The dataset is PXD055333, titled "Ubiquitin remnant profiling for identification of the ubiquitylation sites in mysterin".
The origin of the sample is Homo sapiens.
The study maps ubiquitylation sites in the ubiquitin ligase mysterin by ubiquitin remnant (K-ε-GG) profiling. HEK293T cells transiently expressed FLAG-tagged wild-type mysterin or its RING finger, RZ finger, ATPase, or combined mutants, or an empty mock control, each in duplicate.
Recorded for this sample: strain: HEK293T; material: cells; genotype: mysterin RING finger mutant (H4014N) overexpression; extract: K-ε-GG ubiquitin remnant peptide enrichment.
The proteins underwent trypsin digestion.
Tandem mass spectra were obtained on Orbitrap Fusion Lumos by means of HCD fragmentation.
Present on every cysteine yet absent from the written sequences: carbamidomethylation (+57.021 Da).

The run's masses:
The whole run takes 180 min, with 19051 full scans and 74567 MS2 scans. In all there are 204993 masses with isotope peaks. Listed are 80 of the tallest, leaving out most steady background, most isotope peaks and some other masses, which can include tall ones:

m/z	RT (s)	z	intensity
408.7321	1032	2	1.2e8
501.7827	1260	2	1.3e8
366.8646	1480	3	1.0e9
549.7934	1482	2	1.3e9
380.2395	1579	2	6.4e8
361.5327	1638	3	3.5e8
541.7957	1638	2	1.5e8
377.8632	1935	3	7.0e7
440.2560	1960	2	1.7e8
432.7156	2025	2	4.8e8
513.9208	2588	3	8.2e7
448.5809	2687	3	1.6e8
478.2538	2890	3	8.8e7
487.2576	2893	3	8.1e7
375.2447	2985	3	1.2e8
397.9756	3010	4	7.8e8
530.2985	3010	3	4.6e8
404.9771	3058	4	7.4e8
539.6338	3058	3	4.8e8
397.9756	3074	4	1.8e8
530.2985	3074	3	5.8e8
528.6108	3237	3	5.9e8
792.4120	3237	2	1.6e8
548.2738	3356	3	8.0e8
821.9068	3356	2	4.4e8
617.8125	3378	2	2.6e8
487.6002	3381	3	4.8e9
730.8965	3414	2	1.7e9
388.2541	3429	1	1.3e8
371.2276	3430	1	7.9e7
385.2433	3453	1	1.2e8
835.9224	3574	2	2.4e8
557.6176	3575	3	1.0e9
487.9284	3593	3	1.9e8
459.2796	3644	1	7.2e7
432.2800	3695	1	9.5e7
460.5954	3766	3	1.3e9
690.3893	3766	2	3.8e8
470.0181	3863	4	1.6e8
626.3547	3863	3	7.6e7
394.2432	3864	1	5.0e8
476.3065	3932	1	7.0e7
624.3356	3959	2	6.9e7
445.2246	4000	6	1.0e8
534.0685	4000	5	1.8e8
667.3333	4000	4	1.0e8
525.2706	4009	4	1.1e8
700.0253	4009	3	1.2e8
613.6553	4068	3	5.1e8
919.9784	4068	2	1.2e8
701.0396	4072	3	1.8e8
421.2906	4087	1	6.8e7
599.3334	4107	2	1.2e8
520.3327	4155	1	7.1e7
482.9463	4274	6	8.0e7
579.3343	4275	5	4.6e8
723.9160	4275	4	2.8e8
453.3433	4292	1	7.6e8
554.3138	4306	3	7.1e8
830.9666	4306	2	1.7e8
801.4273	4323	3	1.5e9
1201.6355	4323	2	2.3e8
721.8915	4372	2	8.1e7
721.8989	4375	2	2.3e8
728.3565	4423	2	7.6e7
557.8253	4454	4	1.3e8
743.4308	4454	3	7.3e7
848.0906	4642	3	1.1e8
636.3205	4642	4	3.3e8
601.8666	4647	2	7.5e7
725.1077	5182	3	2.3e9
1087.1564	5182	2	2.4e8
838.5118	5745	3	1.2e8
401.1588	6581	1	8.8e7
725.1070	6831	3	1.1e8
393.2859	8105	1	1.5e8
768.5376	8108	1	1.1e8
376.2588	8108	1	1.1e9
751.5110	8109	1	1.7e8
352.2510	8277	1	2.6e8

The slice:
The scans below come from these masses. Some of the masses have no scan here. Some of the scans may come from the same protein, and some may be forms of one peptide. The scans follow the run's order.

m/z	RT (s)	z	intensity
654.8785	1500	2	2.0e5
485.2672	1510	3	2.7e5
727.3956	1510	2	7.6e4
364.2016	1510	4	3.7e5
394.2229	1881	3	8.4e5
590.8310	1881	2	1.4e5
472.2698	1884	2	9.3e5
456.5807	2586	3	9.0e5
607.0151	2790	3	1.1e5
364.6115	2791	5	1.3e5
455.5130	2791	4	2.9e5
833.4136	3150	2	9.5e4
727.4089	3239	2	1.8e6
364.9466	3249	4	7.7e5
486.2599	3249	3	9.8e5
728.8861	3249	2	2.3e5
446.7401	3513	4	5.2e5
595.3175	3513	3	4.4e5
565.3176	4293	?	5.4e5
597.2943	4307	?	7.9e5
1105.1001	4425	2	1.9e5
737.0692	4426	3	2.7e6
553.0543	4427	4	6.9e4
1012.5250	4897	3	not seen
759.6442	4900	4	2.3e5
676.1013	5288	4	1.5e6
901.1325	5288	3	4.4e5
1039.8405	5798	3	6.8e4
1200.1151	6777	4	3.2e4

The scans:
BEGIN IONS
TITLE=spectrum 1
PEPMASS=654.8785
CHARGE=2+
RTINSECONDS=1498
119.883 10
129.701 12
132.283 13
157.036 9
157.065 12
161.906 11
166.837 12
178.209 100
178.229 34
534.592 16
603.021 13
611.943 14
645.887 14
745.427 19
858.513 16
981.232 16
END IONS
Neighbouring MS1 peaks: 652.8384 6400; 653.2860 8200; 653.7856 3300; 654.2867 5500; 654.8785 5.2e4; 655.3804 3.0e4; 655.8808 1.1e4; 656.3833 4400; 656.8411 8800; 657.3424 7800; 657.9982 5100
Annotation: {"745.427": "y5", "858.513": "y6"}
Peptide call: KGQHIK[+114.0429]QLSR
Estimated confidence: 0.60
Next best: anything else (prob. 0.40)

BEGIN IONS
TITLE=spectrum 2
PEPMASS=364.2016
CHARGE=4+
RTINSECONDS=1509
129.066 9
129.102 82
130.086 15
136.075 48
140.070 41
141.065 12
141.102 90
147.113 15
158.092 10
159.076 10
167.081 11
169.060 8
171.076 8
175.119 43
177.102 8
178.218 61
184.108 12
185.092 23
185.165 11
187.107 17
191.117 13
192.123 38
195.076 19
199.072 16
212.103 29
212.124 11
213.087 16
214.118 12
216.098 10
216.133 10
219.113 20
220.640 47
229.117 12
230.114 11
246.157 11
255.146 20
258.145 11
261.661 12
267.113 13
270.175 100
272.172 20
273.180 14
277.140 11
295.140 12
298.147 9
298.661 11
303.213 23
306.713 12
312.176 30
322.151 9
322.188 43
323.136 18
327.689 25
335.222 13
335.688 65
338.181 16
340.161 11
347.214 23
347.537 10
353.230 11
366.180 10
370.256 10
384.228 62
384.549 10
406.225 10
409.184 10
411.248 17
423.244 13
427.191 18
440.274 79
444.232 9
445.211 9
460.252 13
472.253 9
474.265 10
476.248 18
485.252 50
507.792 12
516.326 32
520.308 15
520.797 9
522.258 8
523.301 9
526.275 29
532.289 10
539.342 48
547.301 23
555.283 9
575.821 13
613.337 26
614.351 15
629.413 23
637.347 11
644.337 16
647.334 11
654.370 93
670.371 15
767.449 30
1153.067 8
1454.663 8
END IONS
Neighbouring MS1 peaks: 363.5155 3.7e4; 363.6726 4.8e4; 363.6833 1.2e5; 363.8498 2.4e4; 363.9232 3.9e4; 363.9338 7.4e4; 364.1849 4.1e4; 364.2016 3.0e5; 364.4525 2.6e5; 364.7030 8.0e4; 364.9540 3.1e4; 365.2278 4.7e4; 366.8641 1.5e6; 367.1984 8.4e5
Annotation: {"129.102": "y1-H2O", "130.086": "y1-NH3", "147.113": "y1", "212.103": "b2-H2O", "212.124": "y3-NH3 2+", "213.087": "b2-NH3", "220.640": "y3 2+", "230.114": "b2", "261.661": "y4-NH3 2+", "270.175": "y4 2+", "303.213": "y2", "327.689": "y5 2+", "340.161": "b3-H2O", "384.228": "y6 2+", "423.244": "y3-NH3", "427.191": "b4-H2O", "440.274": "y3", "445.211": "b4", "539.342": "y4", "637.347": "y5-NH3", "654.370": "y5", "767.449": "y6"}
Peptide call: QTQSK[+114.0429]IDVHRK
Estimated confidence: 0.99
Next best: n/a

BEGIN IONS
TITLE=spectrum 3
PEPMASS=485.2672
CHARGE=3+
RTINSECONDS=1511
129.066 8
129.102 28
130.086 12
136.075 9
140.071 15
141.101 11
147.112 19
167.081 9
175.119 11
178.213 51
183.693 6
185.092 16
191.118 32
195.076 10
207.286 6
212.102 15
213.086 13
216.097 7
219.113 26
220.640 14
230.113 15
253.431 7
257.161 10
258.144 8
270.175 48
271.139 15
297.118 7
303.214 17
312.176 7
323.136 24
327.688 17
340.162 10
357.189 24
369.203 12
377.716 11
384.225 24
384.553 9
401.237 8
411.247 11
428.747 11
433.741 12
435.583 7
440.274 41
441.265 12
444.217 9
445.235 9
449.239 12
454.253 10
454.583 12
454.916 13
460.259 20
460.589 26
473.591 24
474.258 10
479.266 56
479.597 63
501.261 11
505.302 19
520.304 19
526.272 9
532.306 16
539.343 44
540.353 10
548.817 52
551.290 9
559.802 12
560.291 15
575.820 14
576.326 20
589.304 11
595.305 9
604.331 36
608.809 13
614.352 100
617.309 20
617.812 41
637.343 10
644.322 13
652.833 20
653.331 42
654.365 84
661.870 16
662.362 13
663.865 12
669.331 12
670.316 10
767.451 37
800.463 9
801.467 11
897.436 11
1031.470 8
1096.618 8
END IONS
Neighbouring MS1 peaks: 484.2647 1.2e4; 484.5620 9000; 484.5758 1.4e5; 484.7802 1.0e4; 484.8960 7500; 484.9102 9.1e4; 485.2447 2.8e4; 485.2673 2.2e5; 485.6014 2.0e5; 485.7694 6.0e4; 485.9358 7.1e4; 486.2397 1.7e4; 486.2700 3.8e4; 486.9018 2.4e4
Same neutral mass as scan 2, in a different charge state and at about the same time. Shared peaks include scan 2's y3, y3 2+, y4, y4 2+, y5, y5 2+, y6 and y6 2+.
Annotation: {"129.102": "y1-H2O", "130.086": "y1-NH3", "147.112": "y1", "212.102": "b2-H2O", "213.086": "b2-NH3", "220.640": "y3 2+", "230.113": "b2", "270.175": "y4 2+", "303.214": "y2", "327.688": "y5 2+", "340.162": "b3-H2O", "384.225": "y6 2+", "440.274": "y3", "479.266": "precursor-H2O 3+", "479.597": "precursor-NH3 3+", "505.302": "y7 2+", "539.343": "y4", "548.817": "y8 2+", "604.331": "y9-NH3 2+", "637.343": "y5-NH3", "654.365": "y5", "669.331": "b5-H2O", "670.316": "b5-NH3", "767.451": "y6", "897.436": "b7-H2O", "1096.618": "y8"}
Peptide call: QTQSK[+114.0429]IDVHRK
Estimated confidence: 0.99
Next best: n/a

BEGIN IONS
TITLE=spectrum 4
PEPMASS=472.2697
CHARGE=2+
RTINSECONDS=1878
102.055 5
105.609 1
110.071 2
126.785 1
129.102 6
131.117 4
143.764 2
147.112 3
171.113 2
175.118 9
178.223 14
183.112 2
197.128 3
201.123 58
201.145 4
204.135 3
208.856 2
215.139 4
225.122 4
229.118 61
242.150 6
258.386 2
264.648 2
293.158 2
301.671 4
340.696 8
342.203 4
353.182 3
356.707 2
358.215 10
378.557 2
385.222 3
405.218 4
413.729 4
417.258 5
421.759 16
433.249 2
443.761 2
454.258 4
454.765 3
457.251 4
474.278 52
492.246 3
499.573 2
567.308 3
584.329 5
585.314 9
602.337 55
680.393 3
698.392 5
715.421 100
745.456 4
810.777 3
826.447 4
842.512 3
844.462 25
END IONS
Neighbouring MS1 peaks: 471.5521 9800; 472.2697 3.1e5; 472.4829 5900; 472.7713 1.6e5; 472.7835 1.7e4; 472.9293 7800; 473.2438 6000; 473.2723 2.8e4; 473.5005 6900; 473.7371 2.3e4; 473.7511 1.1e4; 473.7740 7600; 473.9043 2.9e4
Annotation: {"102.055": "imm. E", "175.118": "y1", "201.123": "a2", "229.118": "b2", "242.150": "LQ internal", "293.158": "y4-NH3 2+", "301.671": "y4 2+", "342.203": "b3", "358.215": "y5 2+", "413.729": "y6-H2O 2+", "417.258": "y2", "457.251": "y3-NH3", "474.278": "y3", "584.329": "y4-H2O", "585.314": "y4-NH3", "602.337": "y4", "698.392": "y5-NH3", "715.421": "y5", "826.447": "y6-H2O", "844.462": "y6"}
Peptide call: VELQGK[+114.0429]R
Estimated confidence: 0.99
Next best: n/a

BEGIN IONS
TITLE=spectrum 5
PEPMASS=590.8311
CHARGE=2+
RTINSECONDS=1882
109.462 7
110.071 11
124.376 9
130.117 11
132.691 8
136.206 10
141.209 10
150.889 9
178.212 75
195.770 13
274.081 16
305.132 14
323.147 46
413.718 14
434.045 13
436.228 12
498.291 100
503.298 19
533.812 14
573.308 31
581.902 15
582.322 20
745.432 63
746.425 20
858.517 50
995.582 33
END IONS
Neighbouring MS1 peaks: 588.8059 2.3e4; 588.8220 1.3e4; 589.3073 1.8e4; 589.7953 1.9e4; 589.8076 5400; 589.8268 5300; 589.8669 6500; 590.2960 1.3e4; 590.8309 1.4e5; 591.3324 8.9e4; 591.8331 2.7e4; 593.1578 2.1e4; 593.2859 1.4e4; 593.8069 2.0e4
Annotation: {"110.071": "imm. H", "305.132": "b3-H2O", "323.147": "b3", "436.228": "b4", "498.291": "y7 2+", "503.298": "y4", "582.322": "precursor-NH3 2+", "745.432": "y5", "858.517": "y6", "995.582": "y7"}
Peptide call: GQHIK[+114.0429]QLSR
Estimated confidence: 0.99
Next best: n/a

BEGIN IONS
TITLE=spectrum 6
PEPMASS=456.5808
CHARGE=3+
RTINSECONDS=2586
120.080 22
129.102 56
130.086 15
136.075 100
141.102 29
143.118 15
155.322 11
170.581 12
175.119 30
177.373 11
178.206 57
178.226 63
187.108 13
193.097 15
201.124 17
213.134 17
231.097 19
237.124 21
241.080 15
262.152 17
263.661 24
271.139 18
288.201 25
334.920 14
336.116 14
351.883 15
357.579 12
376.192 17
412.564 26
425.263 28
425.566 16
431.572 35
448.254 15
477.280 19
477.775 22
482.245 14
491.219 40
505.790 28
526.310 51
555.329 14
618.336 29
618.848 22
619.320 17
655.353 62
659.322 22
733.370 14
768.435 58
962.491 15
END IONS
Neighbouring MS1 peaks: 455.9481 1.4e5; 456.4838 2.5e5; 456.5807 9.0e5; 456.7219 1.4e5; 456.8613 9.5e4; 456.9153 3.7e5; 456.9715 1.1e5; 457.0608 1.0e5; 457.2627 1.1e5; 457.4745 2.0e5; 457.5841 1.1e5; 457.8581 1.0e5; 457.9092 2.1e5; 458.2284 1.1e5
Annotation: {"175.119": "y1", "213.134": "y3 2+", "231.097": "a2", "241.080": "b2-H2O", "263.661": "y4 2+", "288.201": "y2", "425.263": "y3", "505.790": "y7 2+", "526.310": "y4", "555.329": "y8 2+", "655.353": "y5", "768.435": "y6"}
Peptide call: EEVK[+114.0429]LETHIR
Estimated confidence: 0.99
Next best: n/a

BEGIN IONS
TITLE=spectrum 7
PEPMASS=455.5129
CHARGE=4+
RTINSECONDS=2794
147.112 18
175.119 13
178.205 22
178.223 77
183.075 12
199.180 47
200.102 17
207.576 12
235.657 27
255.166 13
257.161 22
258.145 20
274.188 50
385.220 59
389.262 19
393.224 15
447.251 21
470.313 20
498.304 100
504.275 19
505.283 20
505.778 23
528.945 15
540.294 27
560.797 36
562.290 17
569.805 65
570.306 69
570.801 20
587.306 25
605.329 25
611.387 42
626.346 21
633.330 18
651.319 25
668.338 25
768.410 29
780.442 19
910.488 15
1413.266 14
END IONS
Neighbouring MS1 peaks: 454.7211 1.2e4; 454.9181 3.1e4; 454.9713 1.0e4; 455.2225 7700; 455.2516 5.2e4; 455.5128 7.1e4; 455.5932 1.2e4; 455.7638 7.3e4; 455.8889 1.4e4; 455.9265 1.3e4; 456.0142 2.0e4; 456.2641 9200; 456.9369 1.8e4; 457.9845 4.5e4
Annotation: {"147.112": "y1", "257.161": "y2-H2O", "258.145": "y2-NH3", "385.220": "b3", "470.313": "a4", "498.304": "b4", "505.283": "y7 2+", "540.294": "y4", "560.797": "y8-NH3 2+", "611.387": "b5", "651.319": "y5-NH3", "668.338": "y5", "910.488": "y6"}
Peptide call: IRDILAQVK[+114.0429]QQHQK
Estimated confidence: 0.99
Next best: n/a

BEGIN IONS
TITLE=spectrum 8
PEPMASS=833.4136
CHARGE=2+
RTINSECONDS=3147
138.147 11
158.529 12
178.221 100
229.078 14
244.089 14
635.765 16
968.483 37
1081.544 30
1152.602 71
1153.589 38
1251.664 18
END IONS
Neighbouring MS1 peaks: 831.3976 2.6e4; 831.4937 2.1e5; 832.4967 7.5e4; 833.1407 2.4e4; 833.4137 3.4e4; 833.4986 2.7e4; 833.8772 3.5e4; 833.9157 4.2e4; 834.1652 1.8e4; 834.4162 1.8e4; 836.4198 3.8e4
Annotation: {"968.483": "y7", "1081.544": "y8", "1152.602": "y9", "1251.664": "y10"}
Peptide call: GNDQVAISSK[+114.0429]FETR
Estimated confidence: 0.90
Next best: n/a

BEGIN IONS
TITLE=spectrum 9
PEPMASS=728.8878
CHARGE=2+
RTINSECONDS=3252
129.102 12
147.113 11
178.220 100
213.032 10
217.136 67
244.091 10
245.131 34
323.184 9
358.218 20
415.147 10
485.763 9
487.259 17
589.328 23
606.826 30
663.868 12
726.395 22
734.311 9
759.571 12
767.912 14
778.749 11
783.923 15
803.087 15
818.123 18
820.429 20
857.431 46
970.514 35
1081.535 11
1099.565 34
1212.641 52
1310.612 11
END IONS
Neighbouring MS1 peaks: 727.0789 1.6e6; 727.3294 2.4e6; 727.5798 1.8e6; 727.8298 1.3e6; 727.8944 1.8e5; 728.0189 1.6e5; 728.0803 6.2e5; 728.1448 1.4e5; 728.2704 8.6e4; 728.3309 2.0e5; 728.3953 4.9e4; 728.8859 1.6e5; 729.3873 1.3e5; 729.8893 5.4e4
Annotation: {"129.102": "y1-H2O", "147.113": "y1", "217.136": "a2", "245.131": "b2", "358.218": "b3", "485.763": "y7 2+", "487.259": "b4", "589.328": "y4", "606.826": "y9 2+", "726.395": "y5", "857.431": "y6", "970.514": "y7", "1081.535": "y8-H2O", "1099.565": "y8", "1212.641": "y9"}
Peptide call: MILEIMHK[+114.0429]EAK
Estimated confidence: 0.99
Next best: n/a

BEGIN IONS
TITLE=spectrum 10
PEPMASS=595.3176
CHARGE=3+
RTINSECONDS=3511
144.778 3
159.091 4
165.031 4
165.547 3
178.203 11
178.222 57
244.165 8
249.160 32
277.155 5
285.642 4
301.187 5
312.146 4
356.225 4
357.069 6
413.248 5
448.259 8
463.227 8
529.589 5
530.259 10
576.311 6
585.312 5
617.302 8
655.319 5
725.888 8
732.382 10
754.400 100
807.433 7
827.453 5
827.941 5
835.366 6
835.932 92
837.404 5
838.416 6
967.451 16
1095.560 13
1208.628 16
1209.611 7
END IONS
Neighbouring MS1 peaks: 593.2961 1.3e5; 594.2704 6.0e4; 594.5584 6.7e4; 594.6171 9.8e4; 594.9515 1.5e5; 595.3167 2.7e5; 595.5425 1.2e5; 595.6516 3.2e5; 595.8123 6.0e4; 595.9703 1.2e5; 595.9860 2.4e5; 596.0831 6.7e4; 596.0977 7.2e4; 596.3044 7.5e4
Annotation: {"244.165": "y2", "249.160": "a2", "277.155": "b2", "301.187": "y3", "413.248": "GK[+114.0429]L internal", "448.259": "y4", "463.227": "YGK[+114.0429] internal", "576.311": "b4", "725.888": "y11 2+", "754.400": "y12 2+", "835.932": "y13 2+", "838.416": "y7", "967.451": "y8", "1095.560": "y9", "1208.628": "y10"}
Peptide call: IYGK[+114.0429]LKEENFFGPK
Estimated confidence: 0.99
Next best: n/a

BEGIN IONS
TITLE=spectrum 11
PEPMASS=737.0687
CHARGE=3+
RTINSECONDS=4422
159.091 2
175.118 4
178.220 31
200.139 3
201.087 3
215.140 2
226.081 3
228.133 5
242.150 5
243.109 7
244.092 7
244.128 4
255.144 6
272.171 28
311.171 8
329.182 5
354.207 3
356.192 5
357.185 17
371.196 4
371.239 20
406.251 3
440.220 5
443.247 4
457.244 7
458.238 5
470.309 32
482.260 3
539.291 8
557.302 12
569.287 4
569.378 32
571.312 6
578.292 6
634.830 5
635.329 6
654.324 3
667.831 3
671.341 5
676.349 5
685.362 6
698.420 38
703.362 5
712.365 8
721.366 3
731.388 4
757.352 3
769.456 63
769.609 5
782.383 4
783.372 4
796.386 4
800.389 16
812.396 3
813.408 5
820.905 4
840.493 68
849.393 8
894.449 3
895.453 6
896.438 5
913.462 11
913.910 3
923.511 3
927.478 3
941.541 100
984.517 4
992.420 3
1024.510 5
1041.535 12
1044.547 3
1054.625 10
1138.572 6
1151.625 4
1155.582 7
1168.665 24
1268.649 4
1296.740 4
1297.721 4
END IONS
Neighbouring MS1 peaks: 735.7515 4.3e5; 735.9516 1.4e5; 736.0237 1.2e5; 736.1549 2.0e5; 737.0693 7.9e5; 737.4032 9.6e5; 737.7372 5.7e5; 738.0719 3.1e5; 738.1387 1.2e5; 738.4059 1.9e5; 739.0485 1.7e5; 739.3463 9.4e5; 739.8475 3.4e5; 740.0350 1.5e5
Annotation: {"175.118": "y1", "200.139": "NL-CO internal", "201.087": "AE internal", "215.140": "LT internal", "226.081": "NE-H2O internal", "228.133": "NL internal", "242.150": "LQ internal", "243.109": "QN internal", "244.092": "NE internal", "244.128": "TAA internal", "255.144": "y2-NH3", "272.171": "y2", "311.171": "NLT-H2O internal", "329.182": "NLT internal", "354.207": "y3-NH3", "356.192": "LQN internal", "357.185": "b3", "371.239": "y3", "440.220": "b4-H2O", "457.244": "b8 2+", "458.238": "b4", "470.309": "y4", "539.291": "b5-H2O", "557.302": "b5", "569.287": "b10-H2O 2+", "569.378": "y5", "578.292": "b10 2+", "634.830": "b11 2+", "635.329": "b11 2+ isotope", "654.324": "b6-NH3", "671.341": "b6", "676.349": "b12-H2O 2+", "685.362": "b12 2+", "698.420": "y6", "712.365": "b13-NH3 2+", "731.388": "precursor-NH3 3+", "769.456": "y7", "782.383": "b7-H2O", "783.372": "b7-NH3", "800.389": "b7", "812.396": "b15-NH3 2+", "820.905": "b15 2+", "840.493": "y8", "895.453": "b8-H2O", "896.438": "b8-NH3", "913.462": "b8", "941.541": "y9", "1024.510": "b9-NH3", "1041.535": "b9", "1054.625": "y10", "1151.625": "y11-NH3", "1155.582": "b10", "1168.665": "y11", "1268.649": "b11", "1296.740": "y12"}
Peptide call: GGK[+114.0429]TVNELQNLTAAEVVVPR
Estimated confidence: 0.99
Next best: n/a

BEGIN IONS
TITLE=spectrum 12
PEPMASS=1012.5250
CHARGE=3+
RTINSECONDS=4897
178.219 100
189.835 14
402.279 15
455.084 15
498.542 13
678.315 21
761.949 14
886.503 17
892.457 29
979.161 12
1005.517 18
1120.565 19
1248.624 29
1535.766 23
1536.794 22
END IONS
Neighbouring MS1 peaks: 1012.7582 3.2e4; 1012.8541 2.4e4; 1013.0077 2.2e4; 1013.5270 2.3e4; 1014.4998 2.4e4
Annotation: {"678.315": "y5", "892.457": "y7", "1005.517": "y8", "1120.565": "y9", "1248.624": "y10", "1535.766": "y13"}
Peptide call: KVEQDTETK[+114.0429]ITISSLQDLTLYNPER
Estimated confidence: 0.70
Next best: K[+114.0429]VEQDTETKITISSLQDLTLYNPER (prob. 0.20)
The peaks do not settle the modification site.

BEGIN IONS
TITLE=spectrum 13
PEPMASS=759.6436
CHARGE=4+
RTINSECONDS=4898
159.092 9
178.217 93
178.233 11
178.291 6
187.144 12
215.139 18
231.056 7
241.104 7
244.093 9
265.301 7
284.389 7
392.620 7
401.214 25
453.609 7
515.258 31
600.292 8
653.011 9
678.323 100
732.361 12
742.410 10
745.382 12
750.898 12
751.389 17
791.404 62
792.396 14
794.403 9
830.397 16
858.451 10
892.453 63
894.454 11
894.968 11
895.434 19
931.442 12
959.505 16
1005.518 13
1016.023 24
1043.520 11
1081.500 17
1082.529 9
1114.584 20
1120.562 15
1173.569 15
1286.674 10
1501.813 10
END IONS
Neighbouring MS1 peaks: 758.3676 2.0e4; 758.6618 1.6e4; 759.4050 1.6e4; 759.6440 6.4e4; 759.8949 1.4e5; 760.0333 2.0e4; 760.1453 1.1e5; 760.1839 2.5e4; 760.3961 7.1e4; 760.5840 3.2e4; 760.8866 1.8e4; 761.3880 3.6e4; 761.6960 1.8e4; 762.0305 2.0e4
Annotation: {"187.144": "IT-CO internal", "215.139": "IT internal", "244.093": "QD internal", "401.214": "y3", "515.258": "y4", "600.292": "b5", "678.323": "y5", "750.898": "b12 2+", "791.404": "y6", "794.403": "b13 2+", "830.397": "b7", "892.453": "y7", "931.442": "b8", "1005.518": "y8", "1016.023": "b17 2+", "1114.584": "b19-NH3 2+", "1120.562": "y9", "1173.569": "b9", "1286.674": "b10"}
Peptide call: KVEQDTETK[+114.0429]ITISSLQDLTLYNPER
Estimated confidence: 0.98
Next best: n/a

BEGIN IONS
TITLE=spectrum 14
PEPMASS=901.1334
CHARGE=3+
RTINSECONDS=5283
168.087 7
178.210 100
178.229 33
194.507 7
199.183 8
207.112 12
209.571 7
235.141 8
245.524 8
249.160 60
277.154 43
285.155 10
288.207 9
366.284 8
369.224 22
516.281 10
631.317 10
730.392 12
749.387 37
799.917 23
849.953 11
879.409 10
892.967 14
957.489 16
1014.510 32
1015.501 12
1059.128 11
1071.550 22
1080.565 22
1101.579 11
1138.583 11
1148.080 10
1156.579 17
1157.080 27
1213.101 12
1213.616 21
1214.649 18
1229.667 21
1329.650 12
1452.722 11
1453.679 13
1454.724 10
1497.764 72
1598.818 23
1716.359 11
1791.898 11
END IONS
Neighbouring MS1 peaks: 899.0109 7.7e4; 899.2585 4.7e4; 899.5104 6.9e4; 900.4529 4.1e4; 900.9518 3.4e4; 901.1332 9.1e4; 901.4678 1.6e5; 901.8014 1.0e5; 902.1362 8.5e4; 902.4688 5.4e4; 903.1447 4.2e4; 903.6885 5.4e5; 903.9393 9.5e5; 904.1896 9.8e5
Annotation: {"207.112": "y3 2+", "249.160": "a2", "277.154": "b2", "285.155": "IGN internal", "631.317": "y5", "730.392": "y6", "749.387": "y12 2+", "799.917": "y13 2+", "892.967": "y15 2+", "957.489": "y16 2+", "1014.510": "y17 2+", "1101.579": "y8", "1148.080": "y20-NH3 2+", "1156.579": "y20 2+", "1157.080": "y20 2+ isotope", "1213.101": "y21 2+", "1214.649": "y9", "1497.764": "y12", "1598.818": "y13"}
Peptide call: LYIGNLNESVTPADLEK[+114.0429]VFAEHK
Estimated confidence: 0.98
Next best: n/a

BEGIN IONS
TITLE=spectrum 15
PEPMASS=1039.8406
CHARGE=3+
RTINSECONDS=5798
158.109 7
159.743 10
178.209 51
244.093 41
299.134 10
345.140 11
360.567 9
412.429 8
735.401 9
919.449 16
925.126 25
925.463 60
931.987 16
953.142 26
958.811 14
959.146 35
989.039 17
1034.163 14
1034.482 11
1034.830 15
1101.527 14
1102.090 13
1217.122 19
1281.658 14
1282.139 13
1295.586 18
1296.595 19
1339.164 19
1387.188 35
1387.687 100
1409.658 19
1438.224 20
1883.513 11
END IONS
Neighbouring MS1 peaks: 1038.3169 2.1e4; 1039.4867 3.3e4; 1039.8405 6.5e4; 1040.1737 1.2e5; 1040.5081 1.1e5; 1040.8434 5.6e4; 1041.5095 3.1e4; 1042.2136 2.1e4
Annotation: {"244.093": "b2", "345.140": "b3", "925.126": "y23 3+", "925.463": "y23 3+ isotope", "931.987": "y15 2+", "958.811": "y24 3+", "959.146": "y24 3+ isotope", "1034.163": "precursor-NH3 3+", "1102.090": "y18 2+", "1295.586": "y11", "1296.595": "y11 isotope", "1387.188": "y23 2+", "1387.687": "y23 2+ isotope"}
Peptide call: DQTPDENDQVIVK[+114.0429]IIGHFYASQMAQR
Estimated confidence: 0.60
Next best: anything else (prob. 0.40)

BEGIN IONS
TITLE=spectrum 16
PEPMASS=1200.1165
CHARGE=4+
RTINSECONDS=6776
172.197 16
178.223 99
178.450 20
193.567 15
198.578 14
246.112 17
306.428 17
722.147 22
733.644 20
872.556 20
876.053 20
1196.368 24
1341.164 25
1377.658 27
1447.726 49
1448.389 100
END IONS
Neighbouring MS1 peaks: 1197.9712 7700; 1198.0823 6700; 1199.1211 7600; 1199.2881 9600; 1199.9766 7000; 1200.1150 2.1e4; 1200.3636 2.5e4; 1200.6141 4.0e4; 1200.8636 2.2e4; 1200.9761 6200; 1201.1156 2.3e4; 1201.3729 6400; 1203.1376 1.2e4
Annotation: nothing assigned
Peptide call: none found

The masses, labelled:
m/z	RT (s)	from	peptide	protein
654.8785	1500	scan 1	KGQHIK[+114.0429]QLSR (uncertain)	IGF2BP1, if the peptide is right
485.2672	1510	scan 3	QTQSK[+114.0429]IDVHRK	IGF2BP1 (or a close relative)
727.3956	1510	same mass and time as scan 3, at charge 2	QTQSK[+114.0429]IDVHRK	IGF2BP1 (or a close relative)
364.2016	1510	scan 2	QTQSK[+114.0429]IDVHRK	IGF2BP1 (or a close relative)
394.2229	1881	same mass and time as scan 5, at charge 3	GQHIK[+114.0429]QLSR	IGF2BP1 (or a close relative)
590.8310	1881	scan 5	GQHIK[+114.0429]QLSR	IGF2BP1 (or a close relative)
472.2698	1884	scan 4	VELQGK[+114.0429]R	IGF2BP1
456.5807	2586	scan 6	EEVK[+114.0429]LETHIR	IGF2BP1
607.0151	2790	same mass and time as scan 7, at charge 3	IRDILAQVK[+114.0429]QQHQK	IGF2BP1
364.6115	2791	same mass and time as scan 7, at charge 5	IRDILAQVK[+114.0429]QQHQK	IGF2BP1
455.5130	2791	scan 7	IRDILAQVK[+114.0429]QQHQK	IGF2BP1
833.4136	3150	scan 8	GNDQVAISSK[+114.0429]FETR	ERCC2
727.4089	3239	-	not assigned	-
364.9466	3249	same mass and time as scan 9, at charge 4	MILEIMHK[+114.0429]EAK	IGF2BP1
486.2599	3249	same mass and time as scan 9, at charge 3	MILEIMHK[+114.0429]EAK	IGF2BP1
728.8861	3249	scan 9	MILEIMHK[+114.0429]EAK	IGF2BP1
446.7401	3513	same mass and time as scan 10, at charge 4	IYGK[+114.0429]LKEENFFGPK	IGF2BP1
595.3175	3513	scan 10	IYGK[+114.0429]LKEENFFGPK	IGF2BP1
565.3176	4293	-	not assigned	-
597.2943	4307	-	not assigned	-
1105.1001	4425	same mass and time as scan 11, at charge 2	GGK[+114.0429]TVNELQNLTAAEVVVPR	IGF2BP1
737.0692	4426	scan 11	GGK[+114.0429]TVNELQNLTAAEVVVPR	IGF2BP1
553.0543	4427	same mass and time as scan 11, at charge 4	GGK[+114.0429]TVNELQNLTAAEVVVPR	IGF2BP1
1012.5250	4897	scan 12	KVEQDTETK[+114.0429]ITISSLQDLTLYNPER (site uncertain)	IGF2BP1
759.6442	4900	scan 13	KVEQDTETK[+114.0429]ITISSLQDLTLYNPER	IGF2BP1
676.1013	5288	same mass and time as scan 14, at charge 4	LYIGNLNESVTPADLEK[+114.0429]VFAEHK	IGF2BP1
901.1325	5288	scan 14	LYIGNLNESVTPADLEK[+114.0429]VFAEHK	IGF2BP1
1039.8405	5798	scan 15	DQTPDENDQVIVK[+114.0429]IIGHFYASQMAQR (uncertain)	IGF2BP1, if the peptide is right
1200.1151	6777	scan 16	not assigned	-

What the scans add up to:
- Scans 2, 3, 4, 5, 6, 7, 9, 10, 11, 12, 13 and 14: 10 peptides of Insulin-like growth factor 2 mRNA-binding protein 1 (IGF2BP1, Q9NZI8). These scans cover residues 4-26, 61-67, 224-234, 259-269, 301-325, 425-433, 470-493, 506-525 and 553-566 of its 577 residues. 2 of the peptides could also come from a close relative. Scans 1 and 15 may belong here too.